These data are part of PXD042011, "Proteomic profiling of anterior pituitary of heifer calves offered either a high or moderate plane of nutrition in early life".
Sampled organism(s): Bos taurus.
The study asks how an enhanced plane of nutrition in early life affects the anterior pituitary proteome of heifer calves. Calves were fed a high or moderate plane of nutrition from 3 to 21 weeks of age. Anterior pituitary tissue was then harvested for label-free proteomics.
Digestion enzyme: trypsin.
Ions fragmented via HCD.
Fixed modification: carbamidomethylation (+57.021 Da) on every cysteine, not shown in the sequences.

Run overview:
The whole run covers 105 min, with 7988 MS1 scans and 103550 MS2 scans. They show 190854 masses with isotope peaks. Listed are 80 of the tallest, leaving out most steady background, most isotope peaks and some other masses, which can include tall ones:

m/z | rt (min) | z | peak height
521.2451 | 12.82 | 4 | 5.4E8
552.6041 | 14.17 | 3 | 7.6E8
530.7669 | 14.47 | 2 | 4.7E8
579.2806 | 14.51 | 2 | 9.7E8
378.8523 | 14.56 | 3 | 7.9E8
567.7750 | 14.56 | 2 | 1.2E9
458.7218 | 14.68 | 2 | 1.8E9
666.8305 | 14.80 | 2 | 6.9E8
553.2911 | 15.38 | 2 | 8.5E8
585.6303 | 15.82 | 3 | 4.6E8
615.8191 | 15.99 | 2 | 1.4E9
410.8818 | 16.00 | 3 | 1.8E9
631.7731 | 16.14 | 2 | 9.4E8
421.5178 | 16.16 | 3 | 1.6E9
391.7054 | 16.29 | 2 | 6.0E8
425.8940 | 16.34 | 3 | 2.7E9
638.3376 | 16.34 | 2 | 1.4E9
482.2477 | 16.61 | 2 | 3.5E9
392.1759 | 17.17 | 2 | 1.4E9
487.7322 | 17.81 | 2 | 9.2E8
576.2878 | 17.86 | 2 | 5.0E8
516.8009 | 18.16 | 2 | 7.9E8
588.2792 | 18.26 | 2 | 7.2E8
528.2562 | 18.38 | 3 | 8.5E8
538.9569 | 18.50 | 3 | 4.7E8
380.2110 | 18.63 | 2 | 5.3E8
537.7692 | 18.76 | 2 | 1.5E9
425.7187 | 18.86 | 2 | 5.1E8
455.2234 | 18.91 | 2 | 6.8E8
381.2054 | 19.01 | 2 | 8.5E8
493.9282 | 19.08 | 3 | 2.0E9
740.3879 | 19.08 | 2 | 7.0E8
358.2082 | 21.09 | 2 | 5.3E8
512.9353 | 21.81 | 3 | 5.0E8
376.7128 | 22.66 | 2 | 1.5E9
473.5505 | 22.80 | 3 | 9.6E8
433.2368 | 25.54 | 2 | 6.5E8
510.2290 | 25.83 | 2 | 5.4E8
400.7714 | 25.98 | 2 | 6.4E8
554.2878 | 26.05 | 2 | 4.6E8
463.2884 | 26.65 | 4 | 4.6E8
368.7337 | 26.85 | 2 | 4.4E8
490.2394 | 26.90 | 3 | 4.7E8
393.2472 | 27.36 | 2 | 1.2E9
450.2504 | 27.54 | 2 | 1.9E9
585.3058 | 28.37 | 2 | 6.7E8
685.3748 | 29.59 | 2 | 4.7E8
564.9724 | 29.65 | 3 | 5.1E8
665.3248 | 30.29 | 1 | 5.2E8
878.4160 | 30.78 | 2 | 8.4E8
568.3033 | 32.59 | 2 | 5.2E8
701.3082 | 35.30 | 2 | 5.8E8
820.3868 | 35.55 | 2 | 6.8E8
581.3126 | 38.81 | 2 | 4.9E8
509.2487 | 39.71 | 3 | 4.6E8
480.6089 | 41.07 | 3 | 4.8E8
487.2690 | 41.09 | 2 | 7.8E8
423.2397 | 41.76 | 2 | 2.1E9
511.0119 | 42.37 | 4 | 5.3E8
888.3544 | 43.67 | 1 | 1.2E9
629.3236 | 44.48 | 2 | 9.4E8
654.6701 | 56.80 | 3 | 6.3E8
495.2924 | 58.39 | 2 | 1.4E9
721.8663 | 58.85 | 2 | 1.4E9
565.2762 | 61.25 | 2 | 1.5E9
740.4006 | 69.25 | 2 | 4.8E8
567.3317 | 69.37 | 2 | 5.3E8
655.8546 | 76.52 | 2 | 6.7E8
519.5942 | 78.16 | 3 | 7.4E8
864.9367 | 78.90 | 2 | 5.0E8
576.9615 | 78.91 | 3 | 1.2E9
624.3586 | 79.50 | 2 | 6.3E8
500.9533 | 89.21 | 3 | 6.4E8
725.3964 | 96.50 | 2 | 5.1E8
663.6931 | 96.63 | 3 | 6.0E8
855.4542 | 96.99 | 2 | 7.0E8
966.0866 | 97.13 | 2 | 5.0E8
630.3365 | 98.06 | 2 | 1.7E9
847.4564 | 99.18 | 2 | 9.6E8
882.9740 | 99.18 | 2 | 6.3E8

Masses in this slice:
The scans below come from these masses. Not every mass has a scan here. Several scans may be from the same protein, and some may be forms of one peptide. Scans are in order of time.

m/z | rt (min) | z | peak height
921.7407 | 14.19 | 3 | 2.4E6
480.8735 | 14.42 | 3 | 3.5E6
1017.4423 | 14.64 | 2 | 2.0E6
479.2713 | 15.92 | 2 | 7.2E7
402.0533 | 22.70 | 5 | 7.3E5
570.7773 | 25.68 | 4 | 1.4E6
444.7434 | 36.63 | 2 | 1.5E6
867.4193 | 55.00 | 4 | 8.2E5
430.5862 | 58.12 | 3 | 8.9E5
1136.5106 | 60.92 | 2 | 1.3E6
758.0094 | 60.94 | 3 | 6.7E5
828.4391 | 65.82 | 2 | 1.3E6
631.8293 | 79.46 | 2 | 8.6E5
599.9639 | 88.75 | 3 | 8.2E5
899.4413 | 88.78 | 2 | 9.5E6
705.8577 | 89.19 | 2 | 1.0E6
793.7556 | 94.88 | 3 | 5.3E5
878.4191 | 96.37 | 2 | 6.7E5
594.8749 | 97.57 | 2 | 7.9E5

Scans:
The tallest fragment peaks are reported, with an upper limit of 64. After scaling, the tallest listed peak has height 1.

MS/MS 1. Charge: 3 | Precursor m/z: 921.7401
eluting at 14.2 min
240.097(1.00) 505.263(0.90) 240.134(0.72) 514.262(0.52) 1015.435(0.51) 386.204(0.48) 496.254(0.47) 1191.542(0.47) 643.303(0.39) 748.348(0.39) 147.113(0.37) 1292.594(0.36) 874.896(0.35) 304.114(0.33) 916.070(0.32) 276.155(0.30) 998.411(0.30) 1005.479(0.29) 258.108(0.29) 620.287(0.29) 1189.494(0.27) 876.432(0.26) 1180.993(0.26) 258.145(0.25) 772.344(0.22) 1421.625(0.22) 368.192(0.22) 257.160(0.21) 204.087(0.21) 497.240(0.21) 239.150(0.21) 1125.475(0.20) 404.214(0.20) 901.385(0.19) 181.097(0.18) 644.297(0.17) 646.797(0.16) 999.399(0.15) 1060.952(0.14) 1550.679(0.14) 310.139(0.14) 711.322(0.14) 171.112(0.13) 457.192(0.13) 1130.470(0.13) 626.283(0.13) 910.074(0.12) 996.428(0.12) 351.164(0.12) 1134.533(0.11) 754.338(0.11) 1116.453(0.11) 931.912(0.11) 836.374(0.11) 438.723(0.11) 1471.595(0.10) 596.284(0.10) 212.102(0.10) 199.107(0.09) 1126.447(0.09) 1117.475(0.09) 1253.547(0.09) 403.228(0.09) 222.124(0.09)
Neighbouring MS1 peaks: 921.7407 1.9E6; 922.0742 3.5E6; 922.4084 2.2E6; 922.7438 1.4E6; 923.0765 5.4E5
Peptide call: (+42.01)-SQKQEEENPTEETGEEKQDTQEK [99%]
Protein: Alpha-endosulfine (ENSA, A0AAA9TD15)
Peak annotations:
- 147.113: y1
- 276.155: y2
- 404.214: y3
- 505.263: y4
- 620.287: y5
- 748.348: y6
- 876.432: y7
- 438.723: y7 2+
- 1005.479: y8
- 1134.533: y9
- 1191.542: y10
- 596.284: y10 2+
- 1292.594: y11
- 646.797: y11 2+
- 1421.625: y12
- 711.322: y12 2+
- 1550.679: y13
- 874.896: y15 2+
- 931.912: y16 2+
- 996.428: y17 2+
- 1060.952: y18 2+
- 1125.475: y19 2+
- 1189.494: y20 2+
- 1253.547: y21 2+
- 258.108: b2
- 386.204: b3
- 514.262: b4
- 643.303: b5
- 772.344: b6
- 901.385: b7
- 1015.435: b8
- 1471.595: b12
- 258.145: y2-H2O
- 1116.453: y19-H2O 2+
- 1180.993: y20-NH3 2+
- 240.097: b2-H2O
- 368.192: b3-H2O
- 496.254: b4-H2O
- 497.240: b4-NH3
- 626.283: b5-NH3
- 754.338: b6-H2O
- 998.411: b8-NH3
- 916.070: parent-NH3 3+
- 171.112: internal PT-CO
- 181.097: internal PT-H2O
- 199.107: internal PT
- 212.102: internal NP
- 257.160: internal QK
- 457.192: internal PTEE

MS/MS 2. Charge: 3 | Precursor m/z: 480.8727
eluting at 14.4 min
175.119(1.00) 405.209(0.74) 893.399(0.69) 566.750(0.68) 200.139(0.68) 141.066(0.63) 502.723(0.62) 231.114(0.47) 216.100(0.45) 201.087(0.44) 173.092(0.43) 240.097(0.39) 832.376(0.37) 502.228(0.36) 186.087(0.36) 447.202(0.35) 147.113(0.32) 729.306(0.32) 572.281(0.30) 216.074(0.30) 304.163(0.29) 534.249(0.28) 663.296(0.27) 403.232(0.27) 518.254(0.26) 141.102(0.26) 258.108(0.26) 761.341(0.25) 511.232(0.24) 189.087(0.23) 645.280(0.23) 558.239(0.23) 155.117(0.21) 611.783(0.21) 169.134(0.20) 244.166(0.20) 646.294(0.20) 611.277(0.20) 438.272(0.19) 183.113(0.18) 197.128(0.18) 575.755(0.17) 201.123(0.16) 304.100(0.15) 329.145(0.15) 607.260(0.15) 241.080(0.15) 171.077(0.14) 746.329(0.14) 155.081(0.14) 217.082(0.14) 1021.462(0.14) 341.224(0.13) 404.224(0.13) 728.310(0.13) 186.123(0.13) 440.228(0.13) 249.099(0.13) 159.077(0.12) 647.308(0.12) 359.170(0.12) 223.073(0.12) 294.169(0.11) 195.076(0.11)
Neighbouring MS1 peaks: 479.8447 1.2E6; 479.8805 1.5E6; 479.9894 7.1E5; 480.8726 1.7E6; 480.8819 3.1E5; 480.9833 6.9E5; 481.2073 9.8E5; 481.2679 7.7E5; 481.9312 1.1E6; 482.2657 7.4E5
Peptide call: unknown

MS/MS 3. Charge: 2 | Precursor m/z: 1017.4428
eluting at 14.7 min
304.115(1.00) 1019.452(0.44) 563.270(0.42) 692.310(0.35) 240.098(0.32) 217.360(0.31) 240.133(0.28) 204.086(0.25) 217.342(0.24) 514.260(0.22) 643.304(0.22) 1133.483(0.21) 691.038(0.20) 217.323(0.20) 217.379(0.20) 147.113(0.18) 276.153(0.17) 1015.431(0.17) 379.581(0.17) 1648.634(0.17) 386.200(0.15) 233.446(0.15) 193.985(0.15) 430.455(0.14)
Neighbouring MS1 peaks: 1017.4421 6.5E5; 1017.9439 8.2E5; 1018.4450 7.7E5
Relative to scan 1, this peptide measures about 729.33 Da lighter. The peaks in common include scan 1's b3, b4, b5, b8, y1 and y2. Shifted by that mass: scan 1's y11 to 563.270 (y5 here), y12 to 692.310 (y6 here).
Peptide call: (+42.01)-SQKQEEENPTEETGEEK [99%]
Protein: Alpha-endosulfine (ENSA, A0AAA9TD15)
Peak annotations:
- 147.113: y1
- 276.153: y2
- 563.270: y5
- 692.310: y6
- 1019.452: y9
- 1133.483: y10
- 386.200: b3
- 514.260: b4
- 643.304: b5
- 1015.431: b8
- 240.098: b2-H2O

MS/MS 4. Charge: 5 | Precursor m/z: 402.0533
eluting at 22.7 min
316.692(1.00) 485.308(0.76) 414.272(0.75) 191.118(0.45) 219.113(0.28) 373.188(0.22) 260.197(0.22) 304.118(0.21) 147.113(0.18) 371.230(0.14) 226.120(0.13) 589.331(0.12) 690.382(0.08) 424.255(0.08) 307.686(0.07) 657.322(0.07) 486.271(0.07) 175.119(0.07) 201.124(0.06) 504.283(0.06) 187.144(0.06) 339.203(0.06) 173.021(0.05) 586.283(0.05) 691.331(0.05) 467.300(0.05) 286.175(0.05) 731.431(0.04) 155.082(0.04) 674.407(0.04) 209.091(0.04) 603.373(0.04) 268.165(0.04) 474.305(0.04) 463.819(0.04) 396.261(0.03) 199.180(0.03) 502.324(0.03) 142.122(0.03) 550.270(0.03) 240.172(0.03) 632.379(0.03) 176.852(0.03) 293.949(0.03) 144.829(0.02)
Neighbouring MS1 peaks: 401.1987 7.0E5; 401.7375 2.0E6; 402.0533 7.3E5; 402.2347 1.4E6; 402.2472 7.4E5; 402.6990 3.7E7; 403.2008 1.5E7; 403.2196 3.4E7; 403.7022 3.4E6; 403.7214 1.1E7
Peptide call: unknown

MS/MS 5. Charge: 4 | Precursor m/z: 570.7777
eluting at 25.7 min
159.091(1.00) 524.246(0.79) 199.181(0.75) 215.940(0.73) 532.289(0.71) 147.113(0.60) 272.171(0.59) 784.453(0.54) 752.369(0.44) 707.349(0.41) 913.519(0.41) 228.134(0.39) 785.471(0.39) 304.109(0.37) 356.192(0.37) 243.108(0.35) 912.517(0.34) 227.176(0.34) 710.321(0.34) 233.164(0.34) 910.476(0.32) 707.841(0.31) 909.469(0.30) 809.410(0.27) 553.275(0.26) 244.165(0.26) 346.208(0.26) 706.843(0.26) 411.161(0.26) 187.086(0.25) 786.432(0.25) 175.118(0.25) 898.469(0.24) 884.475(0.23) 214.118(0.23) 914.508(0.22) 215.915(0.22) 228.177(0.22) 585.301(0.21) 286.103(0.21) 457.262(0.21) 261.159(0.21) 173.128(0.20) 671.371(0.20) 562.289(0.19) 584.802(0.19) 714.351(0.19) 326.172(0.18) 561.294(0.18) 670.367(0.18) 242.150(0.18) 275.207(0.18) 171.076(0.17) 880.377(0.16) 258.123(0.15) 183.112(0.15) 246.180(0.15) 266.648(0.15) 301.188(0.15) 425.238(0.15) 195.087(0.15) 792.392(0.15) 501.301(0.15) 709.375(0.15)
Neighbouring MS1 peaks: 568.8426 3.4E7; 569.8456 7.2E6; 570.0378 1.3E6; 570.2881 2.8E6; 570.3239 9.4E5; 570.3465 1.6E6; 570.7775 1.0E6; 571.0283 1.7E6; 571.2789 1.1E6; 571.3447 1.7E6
Peptide call: HGTDLWTDSVSTAPSHSPEKK [90%]
Protein: ADP-ribosylation factor GTPase-activating protein 2 (ARFGAP2, A1L520)
Peak annotations:
- 147.113: y1
- 275.207: y2
- 501.301: y4
- 909.469: y8
- 584.802: y11 2+
- 195.087: b2
- 411.161: b4
- 524.246: b5
- 710.321: b6
- 242.150: y4-H2O 2+
- 159.091: Imm-W
- 585.301: y11 2+ isotope
- 910.476: y8 isotope
Probably co-isolated: LNQPELVAQK/2 at m/z 570.32, with b2 228.134, y3 346.208, b3 356.192, y7 784.453, y8 912.517

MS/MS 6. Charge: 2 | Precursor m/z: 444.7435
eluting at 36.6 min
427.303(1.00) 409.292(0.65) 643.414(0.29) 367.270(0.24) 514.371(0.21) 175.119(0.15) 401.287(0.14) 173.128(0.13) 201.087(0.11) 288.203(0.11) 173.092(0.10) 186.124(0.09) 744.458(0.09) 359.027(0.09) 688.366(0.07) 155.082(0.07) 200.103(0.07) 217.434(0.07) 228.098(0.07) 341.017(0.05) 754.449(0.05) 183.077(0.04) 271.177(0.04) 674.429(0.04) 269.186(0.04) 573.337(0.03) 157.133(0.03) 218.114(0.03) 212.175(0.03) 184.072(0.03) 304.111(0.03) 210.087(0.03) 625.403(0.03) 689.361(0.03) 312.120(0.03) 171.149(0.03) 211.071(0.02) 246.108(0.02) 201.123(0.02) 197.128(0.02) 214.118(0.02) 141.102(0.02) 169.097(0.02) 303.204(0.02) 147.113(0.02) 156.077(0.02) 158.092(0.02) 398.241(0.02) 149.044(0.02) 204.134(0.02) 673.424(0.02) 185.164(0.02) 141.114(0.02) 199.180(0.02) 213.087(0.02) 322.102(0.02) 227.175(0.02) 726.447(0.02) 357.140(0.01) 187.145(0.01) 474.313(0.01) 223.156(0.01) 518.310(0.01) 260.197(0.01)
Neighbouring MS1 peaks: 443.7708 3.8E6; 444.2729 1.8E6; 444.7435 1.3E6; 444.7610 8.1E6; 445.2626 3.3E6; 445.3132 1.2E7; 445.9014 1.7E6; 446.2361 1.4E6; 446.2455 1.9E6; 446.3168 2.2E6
Peptide call: SLDGDLIR [75%] / SLDGDLLR [10%]
These differ only by I and L, which have the same mass.
Protein: Leucyl-cystinyl aminopeptidase (LNPEP, A0A3Q1MG97)
Peak annotations (top candidate):
- 175.119: y1
- 288.203: y2
- 401.287: y3
- 573.337: y5
- 688.366: y6
- 201.123: b2
- 158.092: y1-NH3
- 271.177: y2-NH3
- 173.128: a2

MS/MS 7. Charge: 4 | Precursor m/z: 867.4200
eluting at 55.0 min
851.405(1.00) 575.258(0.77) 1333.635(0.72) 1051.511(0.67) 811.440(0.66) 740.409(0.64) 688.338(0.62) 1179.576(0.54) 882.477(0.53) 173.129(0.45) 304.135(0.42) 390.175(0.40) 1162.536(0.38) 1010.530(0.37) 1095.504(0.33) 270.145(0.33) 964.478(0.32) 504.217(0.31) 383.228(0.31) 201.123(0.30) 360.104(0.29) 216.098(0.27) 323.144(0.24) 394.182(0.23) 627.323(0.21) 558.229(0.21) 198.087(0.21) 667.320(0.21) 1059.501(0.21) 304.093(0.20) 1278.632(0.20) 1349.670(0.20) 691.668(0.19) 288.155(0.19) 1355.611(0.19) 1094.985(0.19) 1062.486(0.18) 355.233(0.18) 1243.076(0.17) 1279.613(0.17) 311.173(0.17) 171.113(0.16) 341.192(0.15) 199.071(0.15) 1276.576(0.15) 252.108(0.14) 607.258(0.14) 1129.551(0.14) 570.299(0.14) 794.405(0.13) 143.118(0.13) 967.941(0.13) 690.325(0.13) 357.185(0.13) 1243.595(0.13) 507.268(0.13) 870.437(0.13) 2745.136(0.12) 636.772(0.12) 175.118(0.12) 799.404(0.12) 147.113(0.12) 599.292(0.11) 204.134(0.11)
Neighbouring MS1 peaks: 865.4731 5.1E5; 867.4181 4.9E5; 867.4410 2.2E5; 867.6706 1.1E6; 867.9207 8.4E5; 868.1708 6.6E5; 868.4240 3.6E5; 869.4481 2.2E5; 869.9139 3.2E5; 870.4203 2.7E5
Peptide call: RAEVNGLAAQGKYEGSGEDGGAAVQSLYIANHAY [99%]
Protein: Fructose-bisphosphate aldolase (ALDOC, A0A3S5ZPB0)
Peak annotations:
- 390.175: y3
- 504.217: y4
- 575.258: y5
- 688.338: y6
- 851.405: y7
- 964.478: y8
- 1051.511: y9
- 1179.576: y10
- 1278.632: y11
- 1349.670: y12
- 357.185: b3
- 570.299: b5
- 627.323: b6
- 740.409: b7
- 811.440: b8
- 882.477: b9
- 1010.530: b10
- 1059.501: b22 2+
- 558.229: y5-NH3
- 1162.536: y10-NH3
- 1355.611: y27-NH3 2+
- 794.405: b8-NH3
- 1243.076: b26-H2O 2+
- 1243.595: b26-NH3 2+
- 143.118: internal GL-CO
- 171.113: internal GL
- 173.129: internal SL-CO
- 198.087: internal QS-H2O
- 201.123: internal SL
- 216.098: internal QS
- 252.108: internal NH
- 323.144: internal ANH
- 394.182: internal ANHA

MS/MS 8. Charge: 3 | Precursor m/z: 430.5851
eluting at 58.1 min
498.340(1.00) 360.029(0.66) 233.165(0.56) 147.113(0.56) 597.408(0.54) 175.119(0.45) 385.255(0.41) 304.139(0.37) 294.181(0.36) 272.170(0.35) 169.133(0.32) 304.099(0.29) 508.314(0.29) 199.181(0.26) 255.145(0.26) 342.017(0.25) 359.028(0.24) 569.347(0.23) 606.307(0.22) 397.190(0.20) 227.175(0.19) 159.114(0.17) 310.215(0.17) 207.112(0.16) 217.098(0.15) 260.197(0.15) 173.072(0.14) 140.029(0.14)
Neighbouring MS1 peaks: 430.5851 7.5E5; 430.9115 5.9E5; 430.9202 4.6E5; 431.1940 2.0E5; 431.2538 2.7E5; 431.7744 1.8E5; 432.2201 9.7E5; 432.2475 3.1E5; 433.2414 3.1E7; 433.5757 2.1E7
Peptide call: KMAQFSVLLPR [98%]
Protein: S-methyl-5'-thioadenosine phosphorylase (MTAP, Q3MHF7)
Peak annotations:
- 175.119: y1
- 272.170: y2
- 385.255: y3
- 498.340: y4
- 597.408: y5
- 606.307: b5
- 255.145: y2-NH3

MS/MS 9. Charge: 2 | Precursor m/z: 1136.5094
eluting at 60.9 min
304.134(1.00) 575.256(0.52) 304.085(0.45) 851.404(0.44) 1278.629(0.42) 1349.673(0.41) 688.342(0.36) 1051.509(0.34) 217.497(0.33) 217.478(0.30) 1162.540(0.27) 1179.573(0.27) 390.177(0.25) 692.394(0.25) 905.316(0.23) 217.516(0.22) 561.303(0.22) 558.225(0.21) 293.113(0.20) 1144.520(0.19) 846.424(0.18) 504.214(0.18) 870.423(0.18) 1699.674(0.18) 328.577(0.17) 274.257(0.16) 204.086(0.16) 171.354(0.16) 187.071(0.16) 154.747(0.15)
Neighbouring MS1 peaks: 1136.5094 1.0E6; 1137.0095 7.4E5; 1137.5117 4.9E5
Relative to scan 7, the neutral mass is about 1194.65 Da lighter. The peaks in common include that scan's y4, y5, y6, y7, y9, y10, y11 and y12.
Peptide call: YEGSGEDGGAAVQSLYIANHAY [90%]
Protein: Fructose-bisphosphate aldolase (ALDOC, A0A3S5ZPB0)
Peak annotations:
- 390.177: y3
- 504.214: y4
- 575.256: y5
- 688.342: y6
- 851.404: y7
- 1051.509: y9
- 1179.573: y10
- 1278.629: y11
- 1349.673: y12
- 293.113: b2
- 558.225: y5-NH3
- 1162.540: y10-NH3
- 905.316: b10-H2O
- 187.071: internal EG

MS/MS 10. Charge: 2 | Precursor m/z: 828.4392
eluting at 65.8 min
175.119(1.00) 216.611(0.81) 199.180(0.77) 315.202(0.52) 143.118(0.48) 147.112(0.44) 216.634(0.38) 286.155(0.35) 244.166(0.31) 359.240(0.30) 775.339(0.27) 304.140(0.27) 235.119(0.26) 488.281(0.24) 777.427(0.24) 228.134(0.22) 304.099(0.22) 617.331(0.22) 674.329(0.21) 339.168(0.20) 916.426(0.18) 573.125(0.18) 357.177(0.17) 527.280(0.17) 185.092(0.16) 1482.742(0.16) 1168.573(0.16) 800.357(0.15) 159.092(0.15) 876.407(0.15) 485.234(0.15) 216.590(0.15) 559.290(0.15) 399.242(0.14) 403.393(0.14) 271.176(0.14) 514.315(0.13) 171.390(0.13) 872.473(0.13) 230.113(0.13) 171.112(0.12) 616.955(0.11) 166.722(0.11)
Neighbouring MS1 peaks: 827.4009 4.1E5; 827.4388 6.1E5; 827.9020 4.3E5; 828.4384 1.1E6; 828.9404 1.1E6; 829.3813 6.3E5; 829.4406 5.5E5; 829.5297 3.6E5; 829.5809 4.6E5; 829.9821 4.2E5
Peptide call: (+42.01)-AATAAGVGRLEEEALR [90%]
Protein: Coiled-coil domain containing 12 (CCDC12, Q148D1)
Peak annotations:
- 175.119: y1
- 359.240: y3
- 488.281: y4
- 617.331: y5
- 185.092: b2
- 357.177: b4
- 485.234: b6
- 271.176: y2-NH3
- 339.168: b4-H2O
- 228.134: internal AGV

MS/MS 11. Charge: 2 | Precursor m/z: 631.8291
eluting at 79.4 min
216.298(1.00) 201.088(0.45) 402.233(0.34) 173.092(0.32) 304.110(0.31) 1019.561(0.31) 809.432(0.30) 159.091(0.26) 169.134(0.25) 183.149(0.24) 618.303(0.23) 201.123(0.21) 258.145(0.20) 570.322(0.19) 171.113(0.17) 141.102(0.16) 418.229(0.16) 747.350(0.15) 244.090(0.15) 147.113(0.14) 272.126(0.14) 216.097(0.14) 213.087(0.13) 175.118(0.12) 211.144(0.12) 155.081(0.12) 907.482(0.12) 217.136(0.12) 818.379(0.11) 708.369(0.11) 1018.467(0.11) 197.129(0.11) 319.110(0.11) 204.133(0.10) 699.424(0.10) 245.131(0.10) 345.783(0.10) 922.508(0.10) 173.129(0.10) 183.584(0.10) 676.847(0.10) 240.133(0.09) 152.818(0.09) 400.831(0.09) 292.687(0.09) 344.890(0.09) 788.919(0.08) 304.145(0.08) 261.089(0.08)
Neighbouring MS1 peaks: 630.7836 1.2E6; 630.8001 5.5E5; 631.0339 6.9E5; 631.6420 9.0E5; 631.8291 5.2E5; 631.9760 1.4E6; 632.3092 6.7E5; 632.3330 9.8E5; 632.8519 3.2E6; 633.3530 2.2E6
Peptide call: NEPLTFSWLR [99%]
Protein: ATP-dependent RNA helicase SUPV3L1, mitochondrial (SUPV3L1, A0AAF6DLT1)
Peak annotations:
- 175.118: y1
- 708.369: y5
- 809.432: y6
- 922.508: y7
- 1019.561: y8
- 244.090: b2
- 216.097: a2
- 159.091: Imm-W
Probably co-isolated: AELEYGLVAEAEAEAAEK/3 at m/z 631.64, with y1 147.113, b2 201.088, y4 418.229, y6 618.303, y7 747.350, y8 818.379, y10 1018.467

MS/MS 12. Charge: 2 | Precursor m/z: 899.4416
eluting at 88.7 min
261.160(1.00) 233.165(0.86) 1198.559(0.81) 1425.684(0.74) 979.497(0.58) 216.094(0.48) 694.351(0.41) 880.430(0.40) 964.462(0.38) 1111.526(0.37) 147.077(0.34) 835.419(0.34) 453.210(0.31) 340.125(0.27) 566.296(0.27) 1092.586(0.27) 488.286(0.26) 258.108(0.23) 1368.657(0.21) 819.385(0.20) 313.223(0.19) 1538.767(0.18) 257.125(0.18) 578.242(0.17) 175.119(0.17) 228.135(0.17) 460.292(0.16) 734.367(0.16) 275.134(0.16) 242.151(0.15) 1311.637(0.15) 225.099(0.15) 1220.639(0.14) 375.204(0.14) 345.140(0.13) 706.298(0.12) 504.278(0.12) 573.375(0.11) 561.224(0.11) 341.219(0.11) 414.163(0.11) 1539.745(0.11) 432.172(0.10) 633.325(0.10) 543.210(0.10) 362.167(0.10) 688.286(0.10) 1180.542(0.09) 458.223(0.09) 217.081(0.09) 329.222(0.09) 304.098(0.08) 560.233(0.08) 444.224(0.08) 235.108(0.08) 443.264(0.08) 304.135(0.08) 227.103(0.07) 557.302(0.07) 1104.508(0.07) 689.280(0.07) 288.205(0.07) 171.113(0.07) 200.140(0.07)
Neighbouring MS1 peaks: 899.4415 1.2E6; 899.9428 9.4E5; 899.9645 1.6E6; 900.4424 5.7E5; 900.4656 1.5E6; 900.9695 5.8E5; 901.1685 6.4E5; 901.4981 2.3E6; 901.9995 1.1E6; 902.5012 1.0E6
Peptide call: SHDILQWVLQTDSQQ [99%]
Protein: Leucine-rich repeat-containing protein 59 (LRRC59, Q5E9X4)
Peak annotations:
- 147.077: y1
- 275.134: y2
- 362.167: y3
- 578.242: y5
- 706.298: y6
- 819.385: y7
- 225.099: b2
- 340.125: b3
- 453.210: b4
- 566.296: b5
- 694.351: b6
- 880.430: b7
- 979.497: b8
- 1092.586: b9
- 1220.639: b10
- 257.125: y2-H2O
- 258.108: y2-NH3
- 345.140: y3-NH3
- 560.233: y5-H2O
- 688.286: y6-H2O
- 689.280: y6-NH3
- 341.219: internal VLQ
- 432.172: internal QTDS
- 458.223: internal LQTD
Probably co-isolated: LFIGGLSFETTEESLR/2 at m/z 899.97, with y1 175.119, b2 261.160, y2 288.205, b5 488.286, y4 504.278, y6 734.367, y7 835.419, y8 964.462, y9 1111.526, y10 1198.559, y11 1311.637, y12 1368.657, y13 1425.684, y14 1538.767

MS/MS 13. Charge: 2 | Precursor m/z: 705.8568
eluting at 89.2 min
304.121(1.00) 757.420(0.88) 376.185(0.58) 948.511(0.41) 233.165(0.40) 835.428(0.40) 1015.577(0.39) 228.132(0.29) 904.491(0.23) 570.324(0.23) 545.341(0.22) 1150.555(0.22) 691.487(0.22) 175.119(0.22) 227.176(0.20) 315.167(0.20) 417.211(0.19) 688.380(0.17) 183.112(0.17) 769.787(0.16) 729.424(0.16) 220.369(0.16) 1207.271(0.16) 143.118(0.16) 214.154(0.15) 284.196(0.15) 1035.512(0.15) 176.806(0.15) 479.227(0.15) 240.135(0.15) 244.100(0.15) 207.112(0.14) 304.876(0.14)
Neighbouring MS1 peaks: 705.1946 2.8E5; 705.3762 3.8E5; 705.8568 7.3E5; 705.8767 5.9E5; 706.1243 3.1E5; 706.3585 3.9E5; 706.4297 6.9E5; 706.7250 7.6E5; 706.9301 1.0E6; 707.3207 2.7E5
Peptide call: FLDMFPDASLVR [99%]
Protein: ATP-dependent RNA helicase SUPV3L1, mitochondrial (SUPV3L1, A0AAF6DLT1)
Peak annotations:
- 175.119: y1
- 545.341: y5
- 757.420: y7
- 904.491: y8
- 1150.555: y10
- 376.185: b3
- 233.165: a2

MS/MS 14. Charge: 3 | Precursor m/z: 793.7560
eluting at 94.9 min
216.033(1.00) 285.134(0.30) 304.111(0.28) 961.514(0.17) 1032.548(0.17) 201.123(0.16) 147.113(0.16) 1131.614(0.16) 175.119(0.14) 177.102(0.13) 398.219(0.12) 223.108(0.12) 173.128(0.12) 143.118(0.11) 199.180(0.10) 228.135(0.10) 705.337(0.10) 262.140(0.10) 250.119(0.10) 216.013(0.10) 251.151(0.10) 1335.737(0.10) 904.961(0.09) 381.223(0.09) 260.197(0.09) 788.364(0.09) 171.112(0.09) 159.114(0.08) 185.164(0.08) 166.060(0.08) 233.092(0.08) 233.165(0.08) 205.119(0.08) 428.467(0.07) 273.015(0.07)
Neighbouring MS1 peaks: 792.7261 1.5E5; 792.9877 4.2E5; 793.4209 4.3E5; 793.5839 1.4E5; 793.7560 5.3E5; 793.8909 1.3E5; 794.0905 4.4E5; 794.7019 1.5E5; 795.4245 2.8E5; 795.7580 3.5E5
Peptide call: FHLGSYTIQSIVAGSTHLFATK at M+1 [90%]
Protein: Leucyl-cystinyl aminopeptidase (LNPEP, A0A3Q1MG97)
Peak annotations:
- 147.113: y1
- 961.514: y9
- 1032.548: y10
- 1131.614: y11
- 285.134: b2
- 398.219: b3
- 705.337: b6
- 788.364: b7-H2O
- 228.135: internal VAG

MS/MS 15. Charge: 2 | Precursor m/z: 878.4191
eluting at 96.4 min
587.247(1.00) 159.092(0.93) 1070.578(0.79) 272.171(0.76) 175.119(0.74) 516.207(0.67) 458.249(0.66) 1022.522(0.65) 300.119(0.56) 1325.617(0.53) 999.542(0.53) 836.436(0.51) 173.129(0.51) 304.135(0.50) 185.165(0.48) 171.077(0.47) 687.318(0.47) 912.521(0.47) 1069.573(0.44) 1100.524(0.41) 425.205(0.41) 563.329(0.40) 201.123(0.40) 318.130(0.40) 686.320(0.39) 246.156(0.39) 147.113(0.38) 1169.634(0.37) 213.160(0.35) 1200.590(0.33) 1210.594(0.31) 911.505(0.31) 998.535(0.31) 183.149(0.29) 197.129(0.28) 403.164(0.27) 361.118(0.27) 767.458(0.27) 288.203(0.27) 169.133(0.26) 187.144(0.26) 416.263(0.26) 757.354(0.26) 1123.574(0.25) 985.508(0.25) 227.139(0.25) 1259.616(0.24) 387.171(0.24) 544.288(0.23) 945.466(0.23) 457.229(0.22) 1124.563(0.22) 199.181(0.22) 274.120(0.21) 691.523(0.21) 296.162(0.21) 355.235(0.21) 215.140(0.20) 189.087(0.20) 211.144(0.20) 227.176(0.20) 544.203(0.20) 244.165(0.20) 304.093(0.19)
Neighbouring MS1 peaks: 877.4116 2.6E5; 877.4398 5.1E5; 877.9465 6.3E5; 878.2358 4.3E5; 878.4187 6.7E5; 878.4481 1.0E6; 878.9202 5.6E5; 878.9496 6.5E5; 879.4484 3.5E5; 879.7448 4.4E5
Peptide call: STELDSTWSWFQLR [99%]
Protein: ADP-ribosylation factor GTPase-activating protein 2 (ARFGAP2, A1L520)
Peak annotations:
- 175.119: y1
- 288.203: y2
- 416.263: y3
- 563.329: y4
- 836.436: y6
- 1022.522: y7
- 1123.574: y8
- 1210.594: y9
- 1325.617: y10
- 189.087: b2
- 318.130: b3
- 171.077: b2-H2O
- 300.119: b3-H2O
- 159.092: Imm-W

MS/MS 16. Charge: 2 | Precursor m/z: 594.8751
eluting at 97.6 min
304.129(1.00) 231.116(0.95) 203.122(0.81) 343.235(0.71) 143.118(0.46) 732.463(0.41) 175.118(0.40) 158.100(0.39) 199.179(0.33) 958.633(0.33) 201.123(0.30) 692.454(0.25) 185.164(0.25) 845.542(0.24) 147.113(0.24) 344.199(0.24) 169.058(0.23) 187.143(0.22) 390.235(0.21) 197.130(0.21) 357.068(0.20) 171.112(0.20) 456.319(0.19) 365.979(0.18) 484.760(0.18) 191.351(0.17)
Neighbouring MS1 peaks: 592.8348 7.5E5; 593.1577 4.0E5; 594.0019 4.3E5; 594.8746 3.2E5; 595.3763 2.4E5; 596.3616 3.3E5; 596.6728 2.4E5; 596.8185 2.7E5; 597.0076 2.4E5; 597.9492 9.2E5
Peptide call: MVLIYLLPVK [99%]
Protein: PCI domain-containing protein 2 (PCID2, Q2TBN6)
Peak annotations:
- 147.113: y1
- 343.235: y3
- 456.319: y4
- 732.463: y6
- 845.542: y7
- 958.633: y8
- 231.116: b2
- 344.199: b3
- 203.122: a2
- 197.130: internal PV

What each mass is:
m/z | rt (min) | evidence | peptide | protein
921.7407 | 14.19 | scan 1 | (+42.01)-SQKQEEENPTEETGEEKQDTQEK | ENSA
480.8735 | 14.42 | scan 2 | unassigned | -
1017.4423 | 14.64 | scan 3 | (+42.01)-SQKQEEENPTEETGEEK | ENSA
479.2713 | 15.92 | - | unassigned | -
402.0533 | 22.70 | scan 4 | unassigned | -
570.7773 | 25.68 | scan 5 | HGTDLWTDSVSTAPSHSPEKK | ARFGAP2
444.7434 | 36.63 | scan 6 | SLDGDLIR (I or L uncertain) | LNPEP
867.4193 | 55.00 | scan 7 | RAEVNGLAAQGKYEGSGEDGGAAVQSLYIANHAY | ALDOC
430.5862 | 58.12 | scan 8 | KMAQFSVLLPR | MTAP
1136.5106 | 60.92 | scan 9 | YEGSGEDGGAAVQSLYIANHAY | ALDOC
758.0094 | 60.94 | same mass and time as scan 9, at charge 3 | YEGSGEDGGAAVQSLYIANHAY | ALDOC
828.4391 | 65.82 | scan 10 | (+42.01)-AATAAGVGRLEEEALR | CCDC12
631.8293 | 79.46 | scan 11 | NEPLTFSWLR | SUPV3L1
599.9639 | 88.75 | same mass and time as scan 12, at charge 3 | SHDILQWVLQTDSQQ | LRRC59
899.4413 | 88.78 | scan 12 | SHDILQWVLQTDSQQ | LRRC59
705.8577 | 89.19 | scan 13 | FLDMFPDASLVR | SUPV3L1
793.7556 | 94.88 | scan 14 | FHLGSYTIQSIVAGSTHLFATK at M+1 | LNPEP
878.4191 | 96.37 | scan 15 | STELDSTWSWFQLR | ARFGAP2
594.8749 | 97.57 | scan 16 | MVLIYLLPVK | PCID2

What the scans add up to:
- Scans 1 and 3: 2 peptides of Alpha-endosulfine (ENSA, A0AAA9TD15). These scans cover residues 2-24 of its 139 residues.
- Scans 5 and 15: 2 peptides of ADP-ribosylation factor GTPase-activating protein 2 (ARFGAP2, A1L520). These scans cover residues 65-78 and 129-149 of its 520 residues.
- Scans 6 and 14: 2 peptides of Leucyl-cystinyl aminopeptidase (LNPEP, A0A3Q1MG97). These scans cover residues 943-950 and 986-1007 of its 1055 residues.
- Scans 7 and 9: 2 peptides of Fructose-bisphosphate aldolase (ALDOC, A0A3S5ZPB0). These scans cover residues 477-510 of its 510 residues.
- Scans 11 and 13: 2 peptides of ATP-dependent RNA helicase SUPV3L1, mitochondrial (SUPV3L1, A0AAF6DLT1). These scans cover residues 601-610 and 646-657 of its 787 residues.